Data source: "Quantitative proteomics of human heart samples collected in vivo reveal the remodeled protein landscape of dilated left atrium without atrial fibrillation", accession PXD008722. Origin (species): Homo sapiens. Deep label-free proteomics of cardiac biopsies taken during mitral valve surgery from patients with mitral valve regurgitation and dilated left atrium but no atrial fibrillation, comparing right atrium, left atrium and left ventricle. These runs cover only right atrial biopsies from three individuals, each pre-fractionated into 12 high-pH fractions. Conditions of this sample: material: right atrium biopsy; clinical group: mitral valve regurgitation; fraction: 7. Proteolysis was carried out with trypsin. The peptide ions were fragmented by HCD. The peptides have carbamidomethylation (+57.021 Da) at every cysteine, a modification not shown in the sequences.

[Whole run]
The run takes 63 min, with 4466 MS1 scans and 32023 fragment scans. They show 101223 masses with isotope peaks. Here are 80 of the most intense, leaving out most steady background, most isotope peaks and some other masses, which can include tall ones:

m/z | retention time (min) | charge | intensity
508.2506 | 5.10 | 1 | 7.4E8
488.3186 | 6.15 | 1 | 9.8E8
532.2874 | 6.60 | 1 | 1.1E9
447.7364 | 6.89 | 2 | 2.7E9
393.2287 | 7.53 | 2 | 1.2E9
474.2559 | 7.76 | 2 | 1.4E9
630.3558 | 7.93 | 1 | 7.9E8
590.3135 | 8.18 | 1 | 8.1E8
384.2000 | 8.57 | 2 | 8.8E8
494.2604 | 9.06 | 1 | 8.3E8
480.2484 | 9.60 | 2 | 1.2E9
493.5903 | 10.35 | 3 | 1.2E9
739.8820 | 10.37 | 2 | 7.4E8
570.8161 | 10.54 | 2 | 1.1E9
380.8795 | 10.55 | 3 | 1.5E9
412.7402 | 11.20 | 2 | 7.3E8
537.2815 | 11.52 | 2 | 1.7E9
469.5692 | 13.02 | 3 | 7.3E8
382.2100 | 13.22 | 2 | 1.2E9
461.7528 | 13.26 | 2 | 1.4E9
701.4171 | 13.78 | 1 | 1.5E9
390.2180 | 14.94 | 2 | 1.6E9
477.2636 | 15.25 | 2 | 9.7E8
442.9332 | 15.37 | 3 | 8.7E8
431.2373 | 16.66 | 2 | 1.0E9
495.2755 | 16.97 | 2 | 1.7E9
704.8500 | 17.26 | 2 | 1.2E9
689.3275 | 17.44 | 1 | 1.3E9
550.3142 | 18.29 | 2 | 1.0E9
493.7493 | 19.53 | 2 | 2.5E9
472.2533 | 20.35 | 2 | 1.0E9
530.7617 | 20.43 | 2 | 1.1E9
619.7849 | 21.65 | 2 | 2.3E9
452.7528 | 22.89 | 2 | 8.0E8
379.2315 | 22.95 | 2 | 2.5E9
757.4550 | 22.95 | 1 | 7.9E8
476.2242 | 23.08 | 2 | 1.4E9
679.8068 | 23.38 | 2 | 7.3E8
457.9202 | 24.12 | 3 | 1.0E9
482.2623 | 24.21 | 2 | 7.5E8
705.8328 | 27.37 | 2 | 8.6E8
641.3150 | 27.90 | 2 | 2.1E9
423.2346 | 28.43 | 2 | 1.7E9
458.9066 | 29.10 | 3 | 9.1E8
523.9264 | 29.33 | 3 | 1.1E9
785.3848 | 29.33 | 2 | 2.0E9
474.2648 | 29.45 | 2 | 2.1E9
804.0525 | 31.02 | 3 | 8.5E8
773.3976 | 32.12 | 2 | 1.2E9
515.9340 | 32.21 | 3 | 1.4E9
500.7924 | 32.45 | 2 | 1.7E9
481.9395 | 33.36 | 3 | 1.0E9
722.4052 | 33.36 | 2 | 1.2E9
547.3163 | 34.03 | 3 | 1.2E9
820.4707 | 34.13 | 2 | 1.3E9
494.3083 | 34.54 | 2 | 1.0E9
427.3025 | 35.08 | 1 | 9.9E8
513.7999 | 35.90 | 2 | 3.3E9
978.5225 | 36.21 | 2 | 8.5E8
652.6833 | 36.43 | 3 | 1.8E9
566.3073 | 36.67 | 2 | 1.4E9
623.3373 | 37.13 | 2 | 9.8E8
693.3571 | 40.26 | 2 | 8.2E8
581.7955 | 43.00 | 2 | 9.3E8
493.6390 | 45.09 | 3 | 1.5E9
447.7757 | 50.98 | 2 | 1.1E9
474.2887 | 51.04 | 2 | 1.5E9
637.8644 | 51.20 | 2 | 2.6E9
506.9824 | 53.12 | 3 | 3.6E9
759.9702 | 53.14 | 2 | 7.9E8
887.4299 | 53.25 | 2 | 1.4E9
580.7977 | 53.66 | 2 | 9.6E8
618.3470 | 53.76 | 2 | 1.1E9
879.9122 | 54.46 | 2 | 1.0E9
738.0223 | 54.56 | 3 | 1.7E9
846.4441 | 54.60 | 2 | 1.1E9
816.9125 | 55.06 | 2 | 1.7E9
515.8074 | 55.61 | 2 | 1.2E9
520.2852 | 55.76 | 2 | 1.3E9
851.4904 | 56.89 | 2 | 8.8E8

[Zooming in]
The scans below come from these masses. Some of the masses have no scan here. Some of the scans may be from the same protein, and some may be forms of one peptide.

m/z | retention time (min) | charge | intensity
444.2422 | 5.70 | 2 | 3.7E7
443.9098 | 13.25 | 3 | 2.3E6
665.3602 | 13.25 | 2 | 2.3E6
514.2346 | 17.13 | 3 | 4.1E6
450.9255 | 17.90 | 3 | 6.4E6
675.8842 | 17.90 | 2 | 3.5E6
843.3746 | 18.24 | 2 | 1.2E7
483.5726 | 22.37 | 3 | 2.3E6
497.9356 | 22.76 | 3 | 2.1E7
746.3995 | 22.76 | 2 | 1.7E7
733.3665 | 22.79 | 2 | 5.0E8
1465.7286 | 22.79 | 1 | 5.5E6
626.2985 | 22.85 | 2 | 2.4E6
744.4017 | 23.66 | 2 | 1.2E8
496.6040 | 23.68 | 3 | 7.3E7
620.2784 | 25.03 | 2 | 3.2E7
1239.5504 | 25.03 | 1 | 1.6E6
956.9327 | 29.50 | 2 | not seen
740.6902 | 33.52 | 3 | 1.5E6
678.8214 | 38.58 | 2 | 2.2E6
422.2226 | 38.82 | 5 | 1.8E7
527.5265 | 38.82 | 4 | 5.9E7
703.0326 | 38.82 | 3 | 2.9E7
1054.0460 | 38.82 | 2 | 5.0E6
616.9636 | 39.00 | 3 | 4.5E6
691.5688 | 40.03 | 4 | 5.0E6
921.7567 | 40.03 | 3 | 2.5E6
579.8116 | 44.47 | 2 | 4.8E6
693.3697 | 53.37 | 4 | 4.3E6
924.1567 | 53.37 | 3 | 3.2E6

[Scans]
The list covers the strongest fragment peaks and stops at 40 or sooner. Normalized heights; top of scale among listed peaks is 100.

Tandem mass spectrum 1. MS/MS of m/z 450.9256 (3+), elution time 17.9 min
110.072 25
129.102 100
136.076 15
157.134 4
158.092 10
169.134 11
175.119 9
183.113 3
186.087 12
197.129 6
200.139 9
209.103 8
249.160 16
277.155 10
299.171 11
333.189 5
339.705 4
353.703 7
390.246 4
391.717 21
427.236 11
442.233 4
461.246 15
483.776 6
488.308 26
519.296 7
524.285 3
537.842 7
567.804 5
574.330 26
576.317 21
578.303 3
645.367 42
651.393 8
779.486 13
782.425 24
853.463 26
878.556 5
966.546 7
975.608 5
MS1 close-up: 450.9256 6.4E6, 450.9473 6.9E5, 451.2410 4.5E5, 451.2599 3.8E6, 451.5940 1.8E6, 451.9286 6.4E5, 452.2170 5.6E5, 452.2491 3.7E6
Labelled peaks:
175.119,y1 +R
333.189,y3 +SA
461.246,y4 +Q
574.330,y5 +L
645.367,y6 +A
782.425,y7 +H
391.717,y7^2
853.463,y8 +A
427.236,y8^2
966.546,y9 +L
483.776,y9^2
519.296,y10^2 +A
576.317,y11^2 +N
200.139,b2 +AK
353.703,b7^2
158.092,y1-NH3
567.804,y11-NH3^2
183.113,b2-NH3
186.087,int(NA)
209.103,int(AH)
299.171,int(NAL)
110.072,H immonium
Hits:
* AKNALAHALQSAR (0.99)
Protein: Myosin-6 (MYH6, P13533) (or a close relative)

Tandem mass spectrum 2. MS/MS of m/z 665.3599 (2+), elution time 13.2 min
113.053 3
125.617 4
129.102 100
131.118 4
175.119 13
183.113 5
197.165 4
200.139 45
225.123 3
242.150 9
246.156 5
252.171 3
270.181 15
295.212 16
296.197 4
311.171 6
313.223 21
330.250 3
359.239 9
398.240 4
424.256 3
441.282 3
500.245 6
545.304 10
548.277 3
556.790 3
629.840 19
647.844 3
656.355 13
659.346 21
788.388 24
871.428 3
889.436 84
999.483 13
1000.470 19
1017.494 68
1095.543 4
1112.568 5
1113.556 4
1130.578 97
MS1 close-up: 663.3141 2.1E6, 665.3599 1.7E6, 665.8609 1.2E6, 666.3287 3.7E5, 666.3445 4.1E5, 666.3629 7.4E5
Labelled peaks:
175.119,y1 +R
246.156,y2 +A
359.239,y3 +L
545.304,y5 +GE
659.346,y6 +N
788.388,y7 +E
889.436,y8 +T
1017.494,y9 +Q
1130.578,y10 +L
629.840,y11^2 +K
200.139,b2 +AK
313.223,b3 +L
441.282,b4 +Q
871.428,y8-H2O
999.483,y9-H2O
1000.470,y9-NH3
500.245,y9-H2O^2
1112.568,y10-H2O
1113.556,y10-NH3
556.790,y10-H2O^2
183.113,b2-NH3
295.212,b3-H2O
296.197,b3-NH3
424.256,b4-NH3
656.355,p-H2O^2
242.150,int(LQ)
Hits:
* AKLQTENGELAR (0.99)
Protein: Myosin-6 (MYH6, P13533)

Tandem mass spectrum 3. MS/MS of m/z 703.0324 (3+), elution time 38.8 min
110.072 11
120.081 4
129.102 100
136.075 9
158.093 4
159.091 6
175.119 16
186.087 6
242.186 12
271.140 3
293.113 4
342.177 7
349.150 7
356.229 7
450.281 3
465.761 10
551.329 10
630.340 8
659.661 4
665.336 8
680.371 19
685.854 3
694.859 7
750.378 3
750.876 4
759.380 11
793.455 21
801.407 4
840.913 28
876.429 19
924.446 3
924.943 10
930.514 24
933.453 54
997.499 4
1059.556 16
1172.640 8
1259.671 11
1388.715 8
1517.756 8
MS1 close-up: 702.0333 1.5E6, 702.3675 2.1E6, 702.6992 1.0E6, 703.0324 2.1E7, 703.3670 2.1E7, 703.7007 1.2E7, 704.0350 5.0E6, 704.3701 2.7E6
Labelled peaks:
175.119,y1 +R
450.281,y3 +FK
551.329,y4 +T
680.371,y5 +E
793.455,y6 +L
930.514,y7 +H
465.761,y7^2
1059.556,y8 +E
1172.640,y9 +L
1259.671,y10 +S
630.340,y10^2
1388.715,y11 +E
694.859,y11^2
1517.756,y12 +E
759.380,y12^2
840.913,y13^2 +Y
876.429,y14^2 +A
933.453,y15^2 +N
997.499,y16^2 +K
665.336,y16^3
242.186,b2 +LK
356.229,b3 +N
158.093,y1-NH3
685.854,y11-H2O^2
750.378,y12-H2O^2
924.446,y15-H2O^2
924.943,y15-NH3^2
186.087,int(NA)
293.113,int(YE)
349.150,int(NAY)
110.072,H immonium
120.081,F immonium
136.075,Y immonium
750.876,y12-H2O^2 M+1
Hits:
* LKNAYEESLEHLETFKR (0.99)
Protein: Myosin-6 (MYH6, P13533) (or a close relative)

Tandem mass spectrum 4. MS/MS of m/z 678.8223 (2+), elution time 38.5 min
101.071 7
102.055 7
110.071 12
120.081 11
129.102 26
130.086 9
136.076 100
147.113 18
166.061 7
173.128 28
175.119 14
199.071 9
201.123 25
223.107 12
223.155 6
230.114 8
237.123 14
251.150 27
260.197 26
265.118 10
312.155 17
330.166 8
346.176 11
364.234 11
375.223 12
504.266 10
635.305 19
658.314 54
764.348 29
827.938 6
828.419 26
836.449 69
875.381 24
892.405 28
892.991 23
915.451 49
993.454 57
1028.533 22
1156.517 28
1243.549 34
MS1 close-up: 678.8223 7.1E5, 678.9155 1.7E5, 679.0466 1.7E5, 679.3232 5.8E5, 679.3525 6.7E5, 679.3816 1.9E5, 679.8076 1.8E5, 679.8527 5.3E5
Labelled peaks:
147.113,y1 +K
260.197,y2 +L
375.223,y3 +D
504.266,y4 +E
635.305,y5 +M
764.348,y6 +Q(deam)
892.405,y7 +Q
993.454,y8 +T
1156.517,y9 +Y
1243.549,y10 +S
201.123,b2 +LS
129.102,y1-H2O
130.086,y1-NH3
875.381,y7-NH3
346.176,b3-H2O
173.128,a2
230.114,int(TQ)
237.123,int(YT-CO)
265.118,int(YT)
101.071,Q immonium
102.055,E immonium
136.076,Y immonium
Hits:
* LSYTQQ(deam)MEDLK (0.99)
Protein: Myosin-6 (MYH6, P13533)

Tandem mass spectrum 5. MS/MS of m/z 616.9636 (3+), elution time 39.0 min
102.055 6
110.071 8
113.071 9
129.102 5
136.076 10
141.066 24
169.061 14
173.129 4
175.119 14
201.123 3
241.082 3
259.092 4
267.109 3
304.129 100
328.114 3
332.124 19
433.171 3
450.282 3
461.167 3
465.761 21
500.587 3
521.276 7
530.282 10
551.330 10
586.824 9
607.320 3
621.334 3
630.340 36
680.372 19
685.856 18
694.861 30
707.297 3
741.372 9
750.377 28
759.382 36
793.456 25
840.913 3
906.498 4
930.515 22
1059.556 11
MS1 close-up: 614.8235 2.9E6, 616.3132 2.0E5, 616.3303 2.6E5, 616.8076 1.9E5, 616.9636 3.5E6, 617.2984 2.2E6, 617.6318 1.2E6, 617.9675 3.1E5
Relative to scan 3, this peptide measures about 258.21 Da lighter. The peaks in common include that scan's y6, y7, y7^2, y8, y10^2, y11^2, y12^2 and y13^2.
Labelled peaks:
175.119,y1 +R
450.282,y3 +FK
551.330,y4 +T
680.372,y5 +E
793.456,y6 +L
930.515,y7 +H
465.761,y7^2
1059.556,y8 +E
530.282,y8^2
586.824,y9^2 +L
630.340,y10^2 +S
694.861,y11^2 +E
759.382,y12^2 +E
840.913,y13^2 +Y
169.061,b2 +N(-nh3)A
332.124,b3 +Y
461.167,b4 +E
521.276,y8-H2O^2
621.334,y10-H2O^2
685.856,y11-H2O^2
750.377,y12-H2O^2
141.066,a2
304.129,a3
433.171,a4
173.129,int(SL-CO)
201.123,int(SL)
241.082,int(EE-H2O)
259.092,int(EE)
267.109,int(EH)
102.055,E immonium
110.071,H immonium
136.076,Y immonium
Hits:
* N(-nh3)AYEESLEHLETFKR (0.75)
Protein: Myosin-6 (MYH6, P13533) (or a close relative), if the peptide is right

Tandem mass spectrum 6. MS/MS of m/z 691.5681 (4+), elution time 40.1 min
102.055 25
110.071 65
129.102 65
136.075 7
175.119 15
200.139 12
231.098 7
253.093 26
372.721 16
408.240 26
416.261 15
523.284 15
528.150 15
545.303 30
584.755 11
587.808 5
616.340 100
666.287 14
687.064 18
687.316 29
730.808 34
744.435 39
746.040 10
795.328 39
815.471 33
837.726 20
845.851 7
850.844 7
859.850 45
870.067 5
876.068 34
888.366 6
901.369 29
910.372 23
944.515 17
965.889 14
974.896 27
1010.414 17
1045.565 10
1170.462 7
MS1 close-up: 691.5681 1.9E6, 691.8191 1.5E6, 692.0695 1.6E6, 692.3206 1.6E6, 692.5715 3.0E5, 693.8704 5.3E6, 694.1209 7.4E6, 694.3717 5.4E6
Labelled peaks:
175.119,y1 +R
416.261,y3 +LQ
545.303,y4 +E
616.340,y5 +A
744.435,y6 +K
372.721,y6^2
815.471,y7 +A
408.240,y7^2
944.515,y8 +E
1045.565,y9 +T
523.284,y9^2
587.808,y10^2 +E
746.040,y18^3
837.726,y20^3 +CD
876.068,y21^3 +D
253.093,b2 +HD
528.150,b4 +CD
584.755,b9^2
666.287,b10^2 +Y
730.808,b11^2 +E
795.328,b12^2 +E
859.850,b13^2 +E
910.372,b14^2 +T
974.896,b15^2 +E
1010.414,b16^2 +A
850.844,b13-H2O^2
901.369,b14-H2O^2
965.889,b15-H2O^2
687.064,p-H2O^4
687.316,p-NH3^4
200.139,int(AK)
231.098,int(ET)
102.055,E immonium
110.071,H immonium
136.075,Y immonium
Hits:
* HDCDLLREQ(deam)YEEETEAKAELQR (0.90)
Protein: Myosin-6 (MYH6, P13533) (or a close relative)

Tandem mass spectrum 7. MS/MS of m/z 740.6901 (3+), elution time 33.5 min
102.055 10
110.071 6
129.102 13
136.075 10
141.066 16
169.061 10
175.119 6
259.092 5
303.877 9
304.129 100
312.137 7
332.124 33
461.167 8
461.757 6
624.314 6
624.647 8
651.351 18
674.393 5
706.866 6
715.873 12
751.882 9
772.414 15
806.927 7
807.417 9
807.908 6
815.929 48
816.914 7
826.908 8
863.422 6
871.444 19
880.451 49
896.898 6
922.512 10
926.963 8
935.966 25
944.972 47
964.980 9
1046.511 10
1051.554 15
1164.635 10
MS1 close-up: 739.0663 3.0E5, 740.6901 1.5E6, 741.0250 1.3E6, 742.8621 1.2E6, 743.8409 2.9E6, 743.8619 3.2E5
Labelled peaks:
674.393,y5
922.512,y7 +TF
461.757,y7^2
1051.554,y8 +E
1164.635,y9 +L
651.351,y10^2 +H
715.873,y11^2 +E
772.414,y12^2 +L
815.929,y13^2 +S
880.451,y14^2 +E
944.972,y15^2 +E
169.061,b2 +N(-nh3)A
332.124,b3 +Y
461.167,b4 +E
129.102,y1-H2O
706.866,y11-H2O^2
806.927,y13-H2O^2
807.417,y13-NH3^2
871.444,y14-H2O^2
935.966,y15-H2O^2
141.066,a2
304.129,a3
259.092,int(EE)
102.055,E immonium
110.071,H immonium
136.075,Y immonium
Hits:
* N(-nh3)AYEESLEHLETFKRENK (0.75)
Protein: Myosin-6 (MYH6, P13533) (or a close relative), if the peptide is right

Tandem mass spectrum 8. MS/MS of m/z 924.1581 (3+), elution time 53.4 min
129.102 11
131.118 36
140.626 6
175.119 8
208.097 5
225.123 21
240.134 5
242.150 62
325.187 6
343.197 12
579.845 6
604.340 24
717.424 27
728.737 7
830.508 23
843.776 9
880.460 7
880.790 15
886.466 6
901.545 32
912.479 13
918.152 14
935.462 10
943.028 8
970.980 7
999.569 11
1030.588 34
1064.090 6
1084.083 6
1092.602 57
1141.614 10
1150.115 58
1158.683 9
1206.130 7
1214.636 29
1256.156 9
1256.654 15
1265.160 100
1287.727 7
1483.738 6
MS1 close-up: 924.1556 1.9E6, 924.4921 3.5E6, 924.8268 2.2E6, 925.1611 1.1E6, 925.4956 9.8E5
Labelled peaks:
175.119,y1 +R
604.340,y5
717.424,y6 +I
830.508,y7 +L
901.545,y8 +A
1030.588,y9 +E
1158.683,y10 +K
579.845,y10^2
1287.727,y11 +E
943.028,y16^2
999.569,y17^2 +L
1064.090,y18^2 +E
1092.602,y19^2 +G
1150.115,y20^2 +N(deam)
1214.636,y21^2 +E
1265.160,y22^2 +T
843.776,y22^3
886.466,y23^3 +Q
242.150,b2 +LQ
343.197,b3 +T
1483.738,b13
935.462,b16^2 +EKE
970.980,b17^2 +A
1206.130,y21-NH3^2
1256.156,y22-H2O^2
1256.654,y22-NH3^2
225.123,b2-NH3
325.187,b3-H2O
918.152,p-H2O^3
Hits:
* LQTEN(deam)GELARQLEEKEALISQLTR (0.99)
Protein: Myosin-6 (MYH6, P13533)

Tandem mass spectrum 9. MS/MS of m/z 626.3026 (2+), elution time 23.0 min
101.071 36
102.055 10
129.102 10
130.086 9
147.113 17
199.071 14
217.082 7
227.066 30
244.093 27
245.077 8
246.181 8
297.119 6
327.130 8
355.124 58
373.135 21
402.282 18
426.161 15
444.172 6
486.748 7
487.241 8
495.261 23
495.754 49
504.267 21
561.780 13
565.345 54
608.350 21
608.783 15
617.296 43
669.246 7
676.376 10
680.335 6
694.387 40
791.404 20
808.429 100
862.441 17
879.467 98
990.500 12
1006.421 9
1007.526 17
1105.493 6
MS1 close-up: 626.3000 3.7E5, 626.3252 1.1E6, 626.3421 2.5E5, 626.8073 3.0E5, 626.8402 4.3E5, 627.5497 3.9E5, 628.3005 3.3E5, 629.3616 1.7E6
Labelled peaks:
147.113,y1 +K
246.181,y2 +V
402.282,y3 +R
565.345,y4 +Y
694.387,y5 +E
808.429,y6 +N
879.467,y7 +A
1007.526,y8 +Q
504.267,y8^2
561.780,y9^2 +D
245.077,b2 +ED
373.135,b3 +Q
444.172,b4 +A
1006.421,b8
1105.493,b9 +V
129.102,y1-H2O
130.086,y1-NH3
676.376,y5-H2O
791.404,y6-NH3
862.441,y7-NH3
990.500,y8-NH3
495.261,y8-H2O^2
495.754,y8-NH3^2
227.066,b2-H2O
355.124,b3-H2O
426.161,b4-H2O
669.246,b6-H2O
102.055,a1
217.082,a2
617.296,p-H2O^2
244.093,int(DQ)
101.071,Q immonium
Hits:
* EDQANEYRVK (0.99)
Protein: Myosin-6 (MYH6, P13533)

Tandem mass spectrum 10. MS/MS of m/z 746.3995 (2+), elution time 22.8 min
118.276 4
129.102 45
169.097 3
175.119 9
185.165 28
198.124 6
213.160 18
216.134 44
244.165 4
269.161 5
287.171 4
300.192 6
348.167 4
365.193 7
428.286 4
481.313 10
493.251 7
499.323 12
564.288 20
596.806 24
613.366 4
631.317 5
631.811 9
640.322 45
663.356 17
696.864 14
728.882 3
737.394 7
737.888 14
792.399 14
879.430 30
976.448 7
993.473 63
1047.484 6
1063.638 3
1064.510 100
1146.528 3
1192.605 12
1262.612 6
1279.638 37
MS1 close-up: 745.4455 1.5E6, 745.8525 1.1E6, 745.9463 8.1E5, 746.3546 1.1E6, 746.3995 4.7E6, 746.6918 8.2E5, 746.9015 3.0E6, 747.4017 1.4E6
Labelled peaks:
175.119,y1 +R
365.193,y2 +W(kyn)
493.251,y3 +Q
564.288,y4 +A
663.356,y5 +V
792.399,y6 +E
879.430,y7 +S
993.473,y8 +N
1064.510,y9 +A
1192.605,y10 +K
596.806,y10^2
1279.638,y11 +S
640.322,y11^2
696.864,y12^2 +L
213.160,b2 +VL
300.192,b3 +S
428.286,b4 +K
499.323,b5 +A
613.366,b6 +N
348.167,y2-NH3
976.448,y8-NH3
1047.484,y9-NH3
1262.612,y11-NH3
631.317,y11-H2O^2
631.811,y11-NH3^2
481.313,b5-H2O
185.165,a2
737.394,p-H2O^2
737.888,p-NH3^2
198.124,int(SK-H2O)
216.134,int(SK)
269.161,int(SKA-H2O)
287.171,int(SKA)
Hits:
* VLSKANSEVAQW(kyn)R (0.90)
Protein: Myosin-6 (MYH6, P13533) (or a close relative)

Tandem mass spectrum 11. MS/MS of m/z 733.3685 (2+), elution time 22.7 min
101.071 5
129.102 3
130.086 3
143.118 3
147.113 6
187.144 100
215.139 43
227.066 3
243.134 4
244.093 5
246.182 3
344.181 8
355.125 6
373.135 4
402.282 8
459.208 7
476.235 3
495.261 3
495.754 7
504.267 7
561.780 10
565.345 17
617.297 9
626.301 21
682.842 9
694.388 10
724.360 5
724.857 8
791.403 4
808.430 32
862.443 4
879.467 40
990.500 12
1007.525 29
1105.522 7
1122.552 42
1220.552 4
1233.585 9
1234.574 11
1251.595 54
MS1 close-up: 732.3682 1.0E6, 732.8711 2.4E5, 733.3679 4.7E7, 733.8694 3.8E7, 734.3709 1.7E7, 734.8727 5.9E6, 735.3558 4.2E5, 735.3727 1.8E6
Compared with scan 9, the neutral mass is about 214.13 Da heavier. Recurring here: that scan's y3, y4, y5, y6, y7, y8, y8^2 and y9^2. Shifted by that mass: that scan's b2 to 459.208 (b4 here), b8 to 1220.552 (b10 here).
Labelled peaks:
147.113,y1 +K
246.182,y2 +V
402.282,y3 +R
565.345,y4 +Y
694.388,y5 +E
808.430,y6 +N
879.467,y7 +A
1007.525,y8 +Q
504.267,y8^2
1122.552,y9 +D
561.780,y9^2
1251.595,y10 +E
626.301,y10^2
682.842,y11^2 +L
215.139,b2 +TL
344.181,b3 +E
459.208,b4 +D
1220.552,b10
129.102,y1-H2O
130.086,y1-NH3
791.403,y6-NH3
862.443,y7-NH3
990.500,y8-NH3
495.261,y8-H2O^2
495.754,y8-NH3^2
1105.522,y9-NH3
1233.585,y10-H2O
1234.574,y10-NH3
617.297,y10-H2O^2
187.144,a2
724.360,p-H2O^2
724.857,p-NH3^2
243.134,int(LE)
244.093,int(DQ)
355.125,int(EDQ-H2O)
373.135,int(EDQ)
101.071,Q immonium
Hits:
* TLEDQANEYRVK (0.99)
Protein: Myosin-6 (MYH6, P13533)

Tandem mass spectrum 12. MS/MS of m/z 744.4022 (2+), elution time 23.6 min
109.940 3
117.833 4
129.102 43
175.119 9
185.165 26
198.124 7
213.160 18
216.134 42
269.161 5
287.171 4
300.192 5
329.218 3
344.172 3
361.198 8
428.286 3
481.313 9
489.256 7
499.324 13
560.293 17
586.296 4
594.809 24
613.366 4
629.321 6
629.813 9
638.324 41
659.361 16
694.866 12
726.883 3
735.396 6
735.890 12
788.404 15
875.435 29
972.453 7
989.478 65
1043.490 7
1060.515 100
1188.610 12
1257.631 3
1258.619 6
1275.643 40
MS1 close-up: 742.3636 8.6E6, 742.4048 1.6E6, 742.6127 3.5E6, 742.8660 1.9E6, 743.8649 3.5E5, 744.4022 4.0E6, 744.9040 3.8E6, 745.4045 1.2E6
Against scan 10, the neutral mass is about 3.99 Da lighter. Shared peaks include that scan's b2, b3, b4, b5, b6 and y1. Moved by the same mass: that scan's y2 to 361.198, y3 to 489.256, y4 to 560.293, y5 to 659.361, y6 to 788.404.
Labelled peaks:
175.119,y1 +R
361.198,y2 +W
489.256,y3 +Q
560.293,y4 +A
659.361,y5 +V
788.404,y6 +E
875.435,y7 +S
989.478,y8 +N
1060.515,y9 +A
1188.610,y10 +K
594.809,y10^2
1275.643,y11 +S
638.324,y11^2
694.866,y12^2 +L
213.160,b2 +VL
300.192,b3 +S
428.286,b4 +K
499.324,b5 +A
613.366,b6 +N
344.172,y2-NH3
972.453,y8-NH3
1043.490,y9-NH3
586.296,y10-NH3^2
1257.631,y11-H2O
1258.619,y11-NH3
629.321,y11-H2O^2
629.813,y11-NH3^2
481.313,b5-H2O
185.165,a2
735.396,p-H2O^2
735.890,p-NH3^2
198.124,int(SK-H2O)
216.134,int(SK)
269.161,int(SKA-H2O)
287.171,int(SKA)
329.218,int(LSK)
Hits:
* VLSKANSEVAQWR (0.99)
Protein: Myosin-6 (MYH6, P13533) (or a close relative)

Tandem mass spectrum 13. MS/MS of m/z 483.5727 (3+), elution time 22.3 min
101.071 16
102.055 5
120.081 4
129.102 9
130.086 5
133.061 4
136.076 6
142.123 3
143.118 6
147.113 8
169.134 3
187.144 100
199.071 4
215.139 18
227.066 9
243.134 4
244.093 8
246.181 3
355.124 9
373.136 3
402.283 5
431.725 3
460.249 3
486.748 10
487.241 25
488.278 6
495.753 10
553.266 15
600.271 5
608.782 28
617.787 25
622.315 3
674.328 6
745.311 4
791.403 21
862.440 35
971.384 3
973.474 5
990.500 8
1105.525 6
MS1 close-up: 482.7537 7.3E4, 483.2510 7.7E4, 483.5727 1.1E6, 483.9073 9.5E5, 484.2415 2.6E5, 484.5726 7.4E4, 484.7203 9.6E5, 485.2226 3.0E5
Compared with scan 11, the neutral mass is about 17.03 Da lighter. Shared peaks include scan 11's b2, y1, y2 and y3. Shifted by that mass, divided by the ion's charge: scan 11's y6 to 791.403, y7 to 862.440, y8 to 990.500, y8^2 to 495.753, y9 to 1105.525.
Labelled peaks:
147.113,y1 +K
246.181,y2 +V
402.283,y3 +R
791.403,y6 +N(-nh3)EY
862.440,y7 +A
431.725,y7^2
990.500,y8 +Q
495.753,y8^2
1105.525,y9 +D
553.266,y9^2
617.787,y10^2 +E
674.328,y11^2 +L
215.139,b2 +TL
129.102,y1-H2O
130.086,y1-NH3
973.474,y8-NH3
486.748,y8-H2O^2
487.241,y8-NH3^2
608.782,y10-H2O^2
187.144,a2
199.071,int(N(-nh3)E-CO)
227.066,int(N(-nh3)E)
243.134,int(LE)
244.093,int(DQ)
355.124,int(EDQ-H2O)
373.136,int(EDQ)
101.071,Q immonium
102.055,E immonium
136.076,Y immonium
Hits:
* TLEDQAN(-nh3)EYRVK (0.70)
Protein: Myosin-6 (MYH6, P13533), if the peptide is right

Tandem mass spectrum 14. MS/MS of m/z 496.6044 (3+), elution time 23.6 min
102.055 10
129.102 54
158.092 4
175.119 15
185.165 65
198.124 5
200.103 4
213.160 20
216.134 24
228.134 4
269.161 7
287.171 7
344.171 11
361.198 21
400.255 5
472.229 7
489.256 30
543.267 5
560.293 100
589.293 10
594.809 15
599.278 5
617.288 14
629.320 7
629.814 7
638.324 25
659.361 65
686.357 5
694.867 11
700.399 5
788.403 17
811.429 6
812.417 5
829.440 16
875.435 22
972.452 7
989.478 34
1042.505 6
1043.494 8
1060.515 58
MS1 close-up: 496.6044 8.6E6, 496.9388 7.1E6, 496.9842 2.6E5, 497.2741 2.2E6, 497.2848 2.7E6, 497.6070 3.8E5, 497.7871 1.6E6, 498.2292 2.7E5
The same neutral mass as scan 12, at another charge and at about the same time. Shared peaks include that scan's y5, y6, y7, y8, y9, y10^2, y11^2 and y12^2.
Labelled peaks:
175.119,y1 +R
361.198,y2 +W
489.256,y3 +Q
560.293,y4 +A
659.361,y5 +V
788.403,y6 +E
875.435,y7 +S
989.478,y8 +N
1060.515,y9 +A
594.809,y10^2 +K
638.324,y11^2 +S
694.867,y12^2 +L
213.160,b2 +VL
700.399,b7
829.440,b8 +E
158.092,y1-NH3
344.171,y2-NH3
472.229,y3-NH3
543.267,y4-NH3
972.452,y8-NH3
1042.505,y9-H2O
1043.494,y9-NH3
629.320,y11-H2O^2
629.814,y11-NH3^2
686.357,y12-NH3^2
811.429,b8-H2O
812.417,b8-NH3
185.165,a2
198.124,int(SK-H2O)
200.103,int(AQ)
216.134,int(SK)
269.161,int(SKA-H2O)
287.171,int(SKA)
400.255,int(LSKA)
102.055,E immonium
Hits:
* VLSKANSEVAQWR (0.99)
Protein: Myosin-6 (MYH6, P13533) (or a close relative)

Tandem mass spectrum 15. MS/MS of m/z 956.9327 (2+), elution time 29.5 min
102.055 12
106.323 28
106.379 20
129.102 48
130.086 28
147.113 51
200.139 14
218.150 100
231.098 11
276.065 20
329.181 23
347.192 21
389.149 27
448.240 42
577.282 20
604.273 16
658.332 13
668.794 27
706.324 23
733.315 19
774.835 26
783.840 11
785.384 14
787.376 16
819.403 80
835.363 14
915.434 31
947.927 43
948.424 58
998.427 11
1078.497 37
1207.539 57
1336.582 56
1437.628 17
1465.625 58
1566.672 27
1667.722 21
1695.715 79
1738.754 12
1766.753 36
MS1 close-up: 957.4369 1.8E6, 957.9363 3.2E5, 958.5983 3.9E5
Labelled peaks:
147.113,y1 +K
218.150,y2 +A
347.192,y3 +E
448.240,y4 +T
577.282,y5 +E
706.324,y6 +E
835.363,y7 +E
998.427,y8 +Y
819.403,y13^2
276.065,b2 +CD
389.149,b3 +L
658.332,b5 +LR
787.376,b6 +E
915.434,b7 +Q
1078.497,b8 +Y
1207.539,b9 +E
604.273,b9^2
1336.582,b10 +E
668.794,b10^2
1465.625,b11 +E
733.315,b11^2
1566.672,b12 +T
783.840,b12^2
1695.715,b13 +E
1766.753,b14 +A
129.102,y1-H2O
130.086,y1-NH3
200.139,y2-H2O
329.181,y3-H2O
774.835,b12-H2O^2
1437.628,a11
1667.722,a13
1738.754,a14
947.927,p-H2O^2
948.424,p-NH3^2
231.098,int(ET)
102.055,E immonium
Hits:
* CDLLREQYEEETEAK (0.99)
Protein: Myosin-6 (MYH6, P13533) (or a close relative)

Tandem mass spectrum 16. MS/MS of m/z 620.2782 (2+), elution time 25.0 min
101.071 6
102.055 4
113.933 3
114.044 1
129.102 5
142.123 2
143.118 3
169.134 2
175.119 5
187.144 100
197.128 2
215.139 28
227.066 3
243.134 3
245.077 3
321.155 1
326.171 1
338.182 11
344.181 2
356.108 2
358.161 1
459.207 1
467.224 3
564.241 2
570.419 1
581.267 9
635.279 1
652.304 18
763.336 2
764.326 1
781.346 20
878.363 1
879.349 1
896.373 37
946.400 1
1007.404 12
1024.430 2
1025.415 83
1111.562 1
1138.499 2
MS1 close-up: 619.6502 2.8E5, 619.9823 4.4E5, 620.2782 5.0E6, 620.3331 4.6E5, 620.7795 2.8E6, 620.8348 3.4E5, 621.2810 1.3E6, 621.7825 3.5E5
Against scan 11, this peptide measures about 226.18 Da lighter. Shared peaks include that scan's b2, b3 and b4. Moved by the same mass: that scan's y8 to 781.346 (y6 here), y9 to 896.373 (y7 here), y10 to 1025.415 (y8 here).
Labelled peaks:
175.119,y1 +R
338.182,y2 +Y
467.224,y3 +E
581.267,y4 +N
652.304,y5 +A
781.346,y6 +Q(deam)
896.373,y7 +D
1025.415,y8 +E
1138.499,y9 +L
215.139,b2 +TL
344.181,b3 +E
459.207,b4 +D
321.155,y2-NH3
564.241,y4-NH3
635.279,y5-NH3
763.336,y6-H2O
764.326,y6-NH3
878.363,y7-H2O
879.349,y7-NH3
1007.404,y8-H2O
197.128,b2-H2O
326.171,b3-H2O
187.144,a2
227.066,int(ED-H2O)
243.134,int(LE)
245.077,int(ED)
358.161,int(LED)
102.055,E immonium
Hits:
* TLEDQ(deam)ANEYR (0.99)
Protein: Myosin-6 (MYH6, P13533)

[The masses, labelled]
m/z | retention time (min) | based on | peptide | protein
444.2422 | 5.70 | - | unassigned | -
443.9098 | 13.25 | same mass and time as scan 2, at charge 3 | AKLQTENGELAR | MYH6
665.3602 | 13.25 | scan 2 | AKLQTENGELAR | MYH6
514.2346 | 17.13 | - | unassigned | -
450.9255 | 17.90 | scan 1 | AKNALAHALQSAR | MYH6 (or a close relative)
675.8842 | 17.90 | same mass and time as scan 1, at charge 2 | AKNALAHALQSAR | MYH6 (or a close relative)
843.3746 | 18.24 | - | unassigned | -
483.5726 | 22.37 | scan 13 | TLEDQAN(-nh3)EYRVK (uncertain) | MYH6, if the peptide is right
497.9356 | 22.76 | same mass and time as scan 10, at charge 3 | VLSKANSEVAQW(kyn)R | MYH6 (or a close relative)
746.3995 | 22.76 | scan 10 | VLSKANSEVAQW(kyn)R | MYH6 (or a close relative)
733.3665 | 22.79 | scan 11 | TLEDQANEYRVK | MYH6
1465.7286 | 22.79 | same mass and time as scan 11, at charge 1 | TLEDQANEYRVK | MYH6
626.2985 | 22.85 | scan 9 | EDQANEYRVK | MYH6
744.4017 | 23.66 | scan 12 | VLSKANSEVAQWR | MYH6 (or a close relative)
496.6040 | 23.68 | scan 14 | VLSKANSEVAQWR | MYH6 (or a close relative)
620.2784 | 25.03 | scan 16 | TLEDQ(deam)ANEYR | MYH6
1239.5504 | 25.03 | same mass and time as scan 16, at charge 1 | TLEDQ(deam)ANEYR | MYH6
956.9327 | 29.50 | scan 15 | CDLLREQYEEETEAK | MYH6 (or a close relative)
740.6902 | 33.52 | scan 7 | N(-nh3)AYEESLEHLETFKRENK (uncertain) | MYH6 (or a close relative), if the peptide is right
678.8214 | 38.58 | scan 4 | LSYTQQ(deam)MEDLK | MYH6
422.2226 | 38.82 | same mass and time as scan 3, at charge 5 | LKNAYEESLEHLETFKR | MYH6 (or a close relative)
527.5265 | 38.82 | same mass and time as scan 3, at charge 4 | LKNAYEESLEHLETFKR | MYH6 (or a close relative)
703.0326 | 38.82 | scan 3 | LKNAYEESLEHLETFKR | MYH6 (or a close relative)
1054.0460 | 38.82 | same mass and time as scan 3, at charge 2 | LKNAYEESLEHLETFKR | MYH6 (or a close relative)
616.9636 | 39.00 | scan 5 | N(-nh3)AYEESLEHLETFKR (uncertain) | MYH6 (or a close relative), if the peptide is right
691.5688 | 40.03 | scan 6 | HDCDLLREQ(deam)YEEETEAKAELQR | MYH6 (or a close relative)
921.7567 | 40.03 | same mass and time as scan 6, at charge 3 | HDCDLLREQ(deam)YEEETEAKAELQR | MYH6 (or a close relative)
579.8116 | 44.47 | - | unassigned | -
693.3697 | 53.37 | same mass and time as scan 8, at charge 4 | LQTEN(deam)GELARQLEEKEALISQLTR | MYH6
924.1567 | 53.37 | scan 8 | LQTEN(deam)GELARQLEEKEALISQLTR | MYH6

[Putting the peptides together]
- Scans 1, 2, 3, 4, 6, 8, 9, 10, 11, 12, 14, 15 and 16: 11 peptides of Myosin-6 (MYH6, P13533). These scans cover residues 1253-1264, 1280-1305, 1308-1318, 1327-1374 and 1486-1502 of its 1939 residues. 5 of the peptides could also come from a close relative. Scans 5, 7 and 13 may belong here too.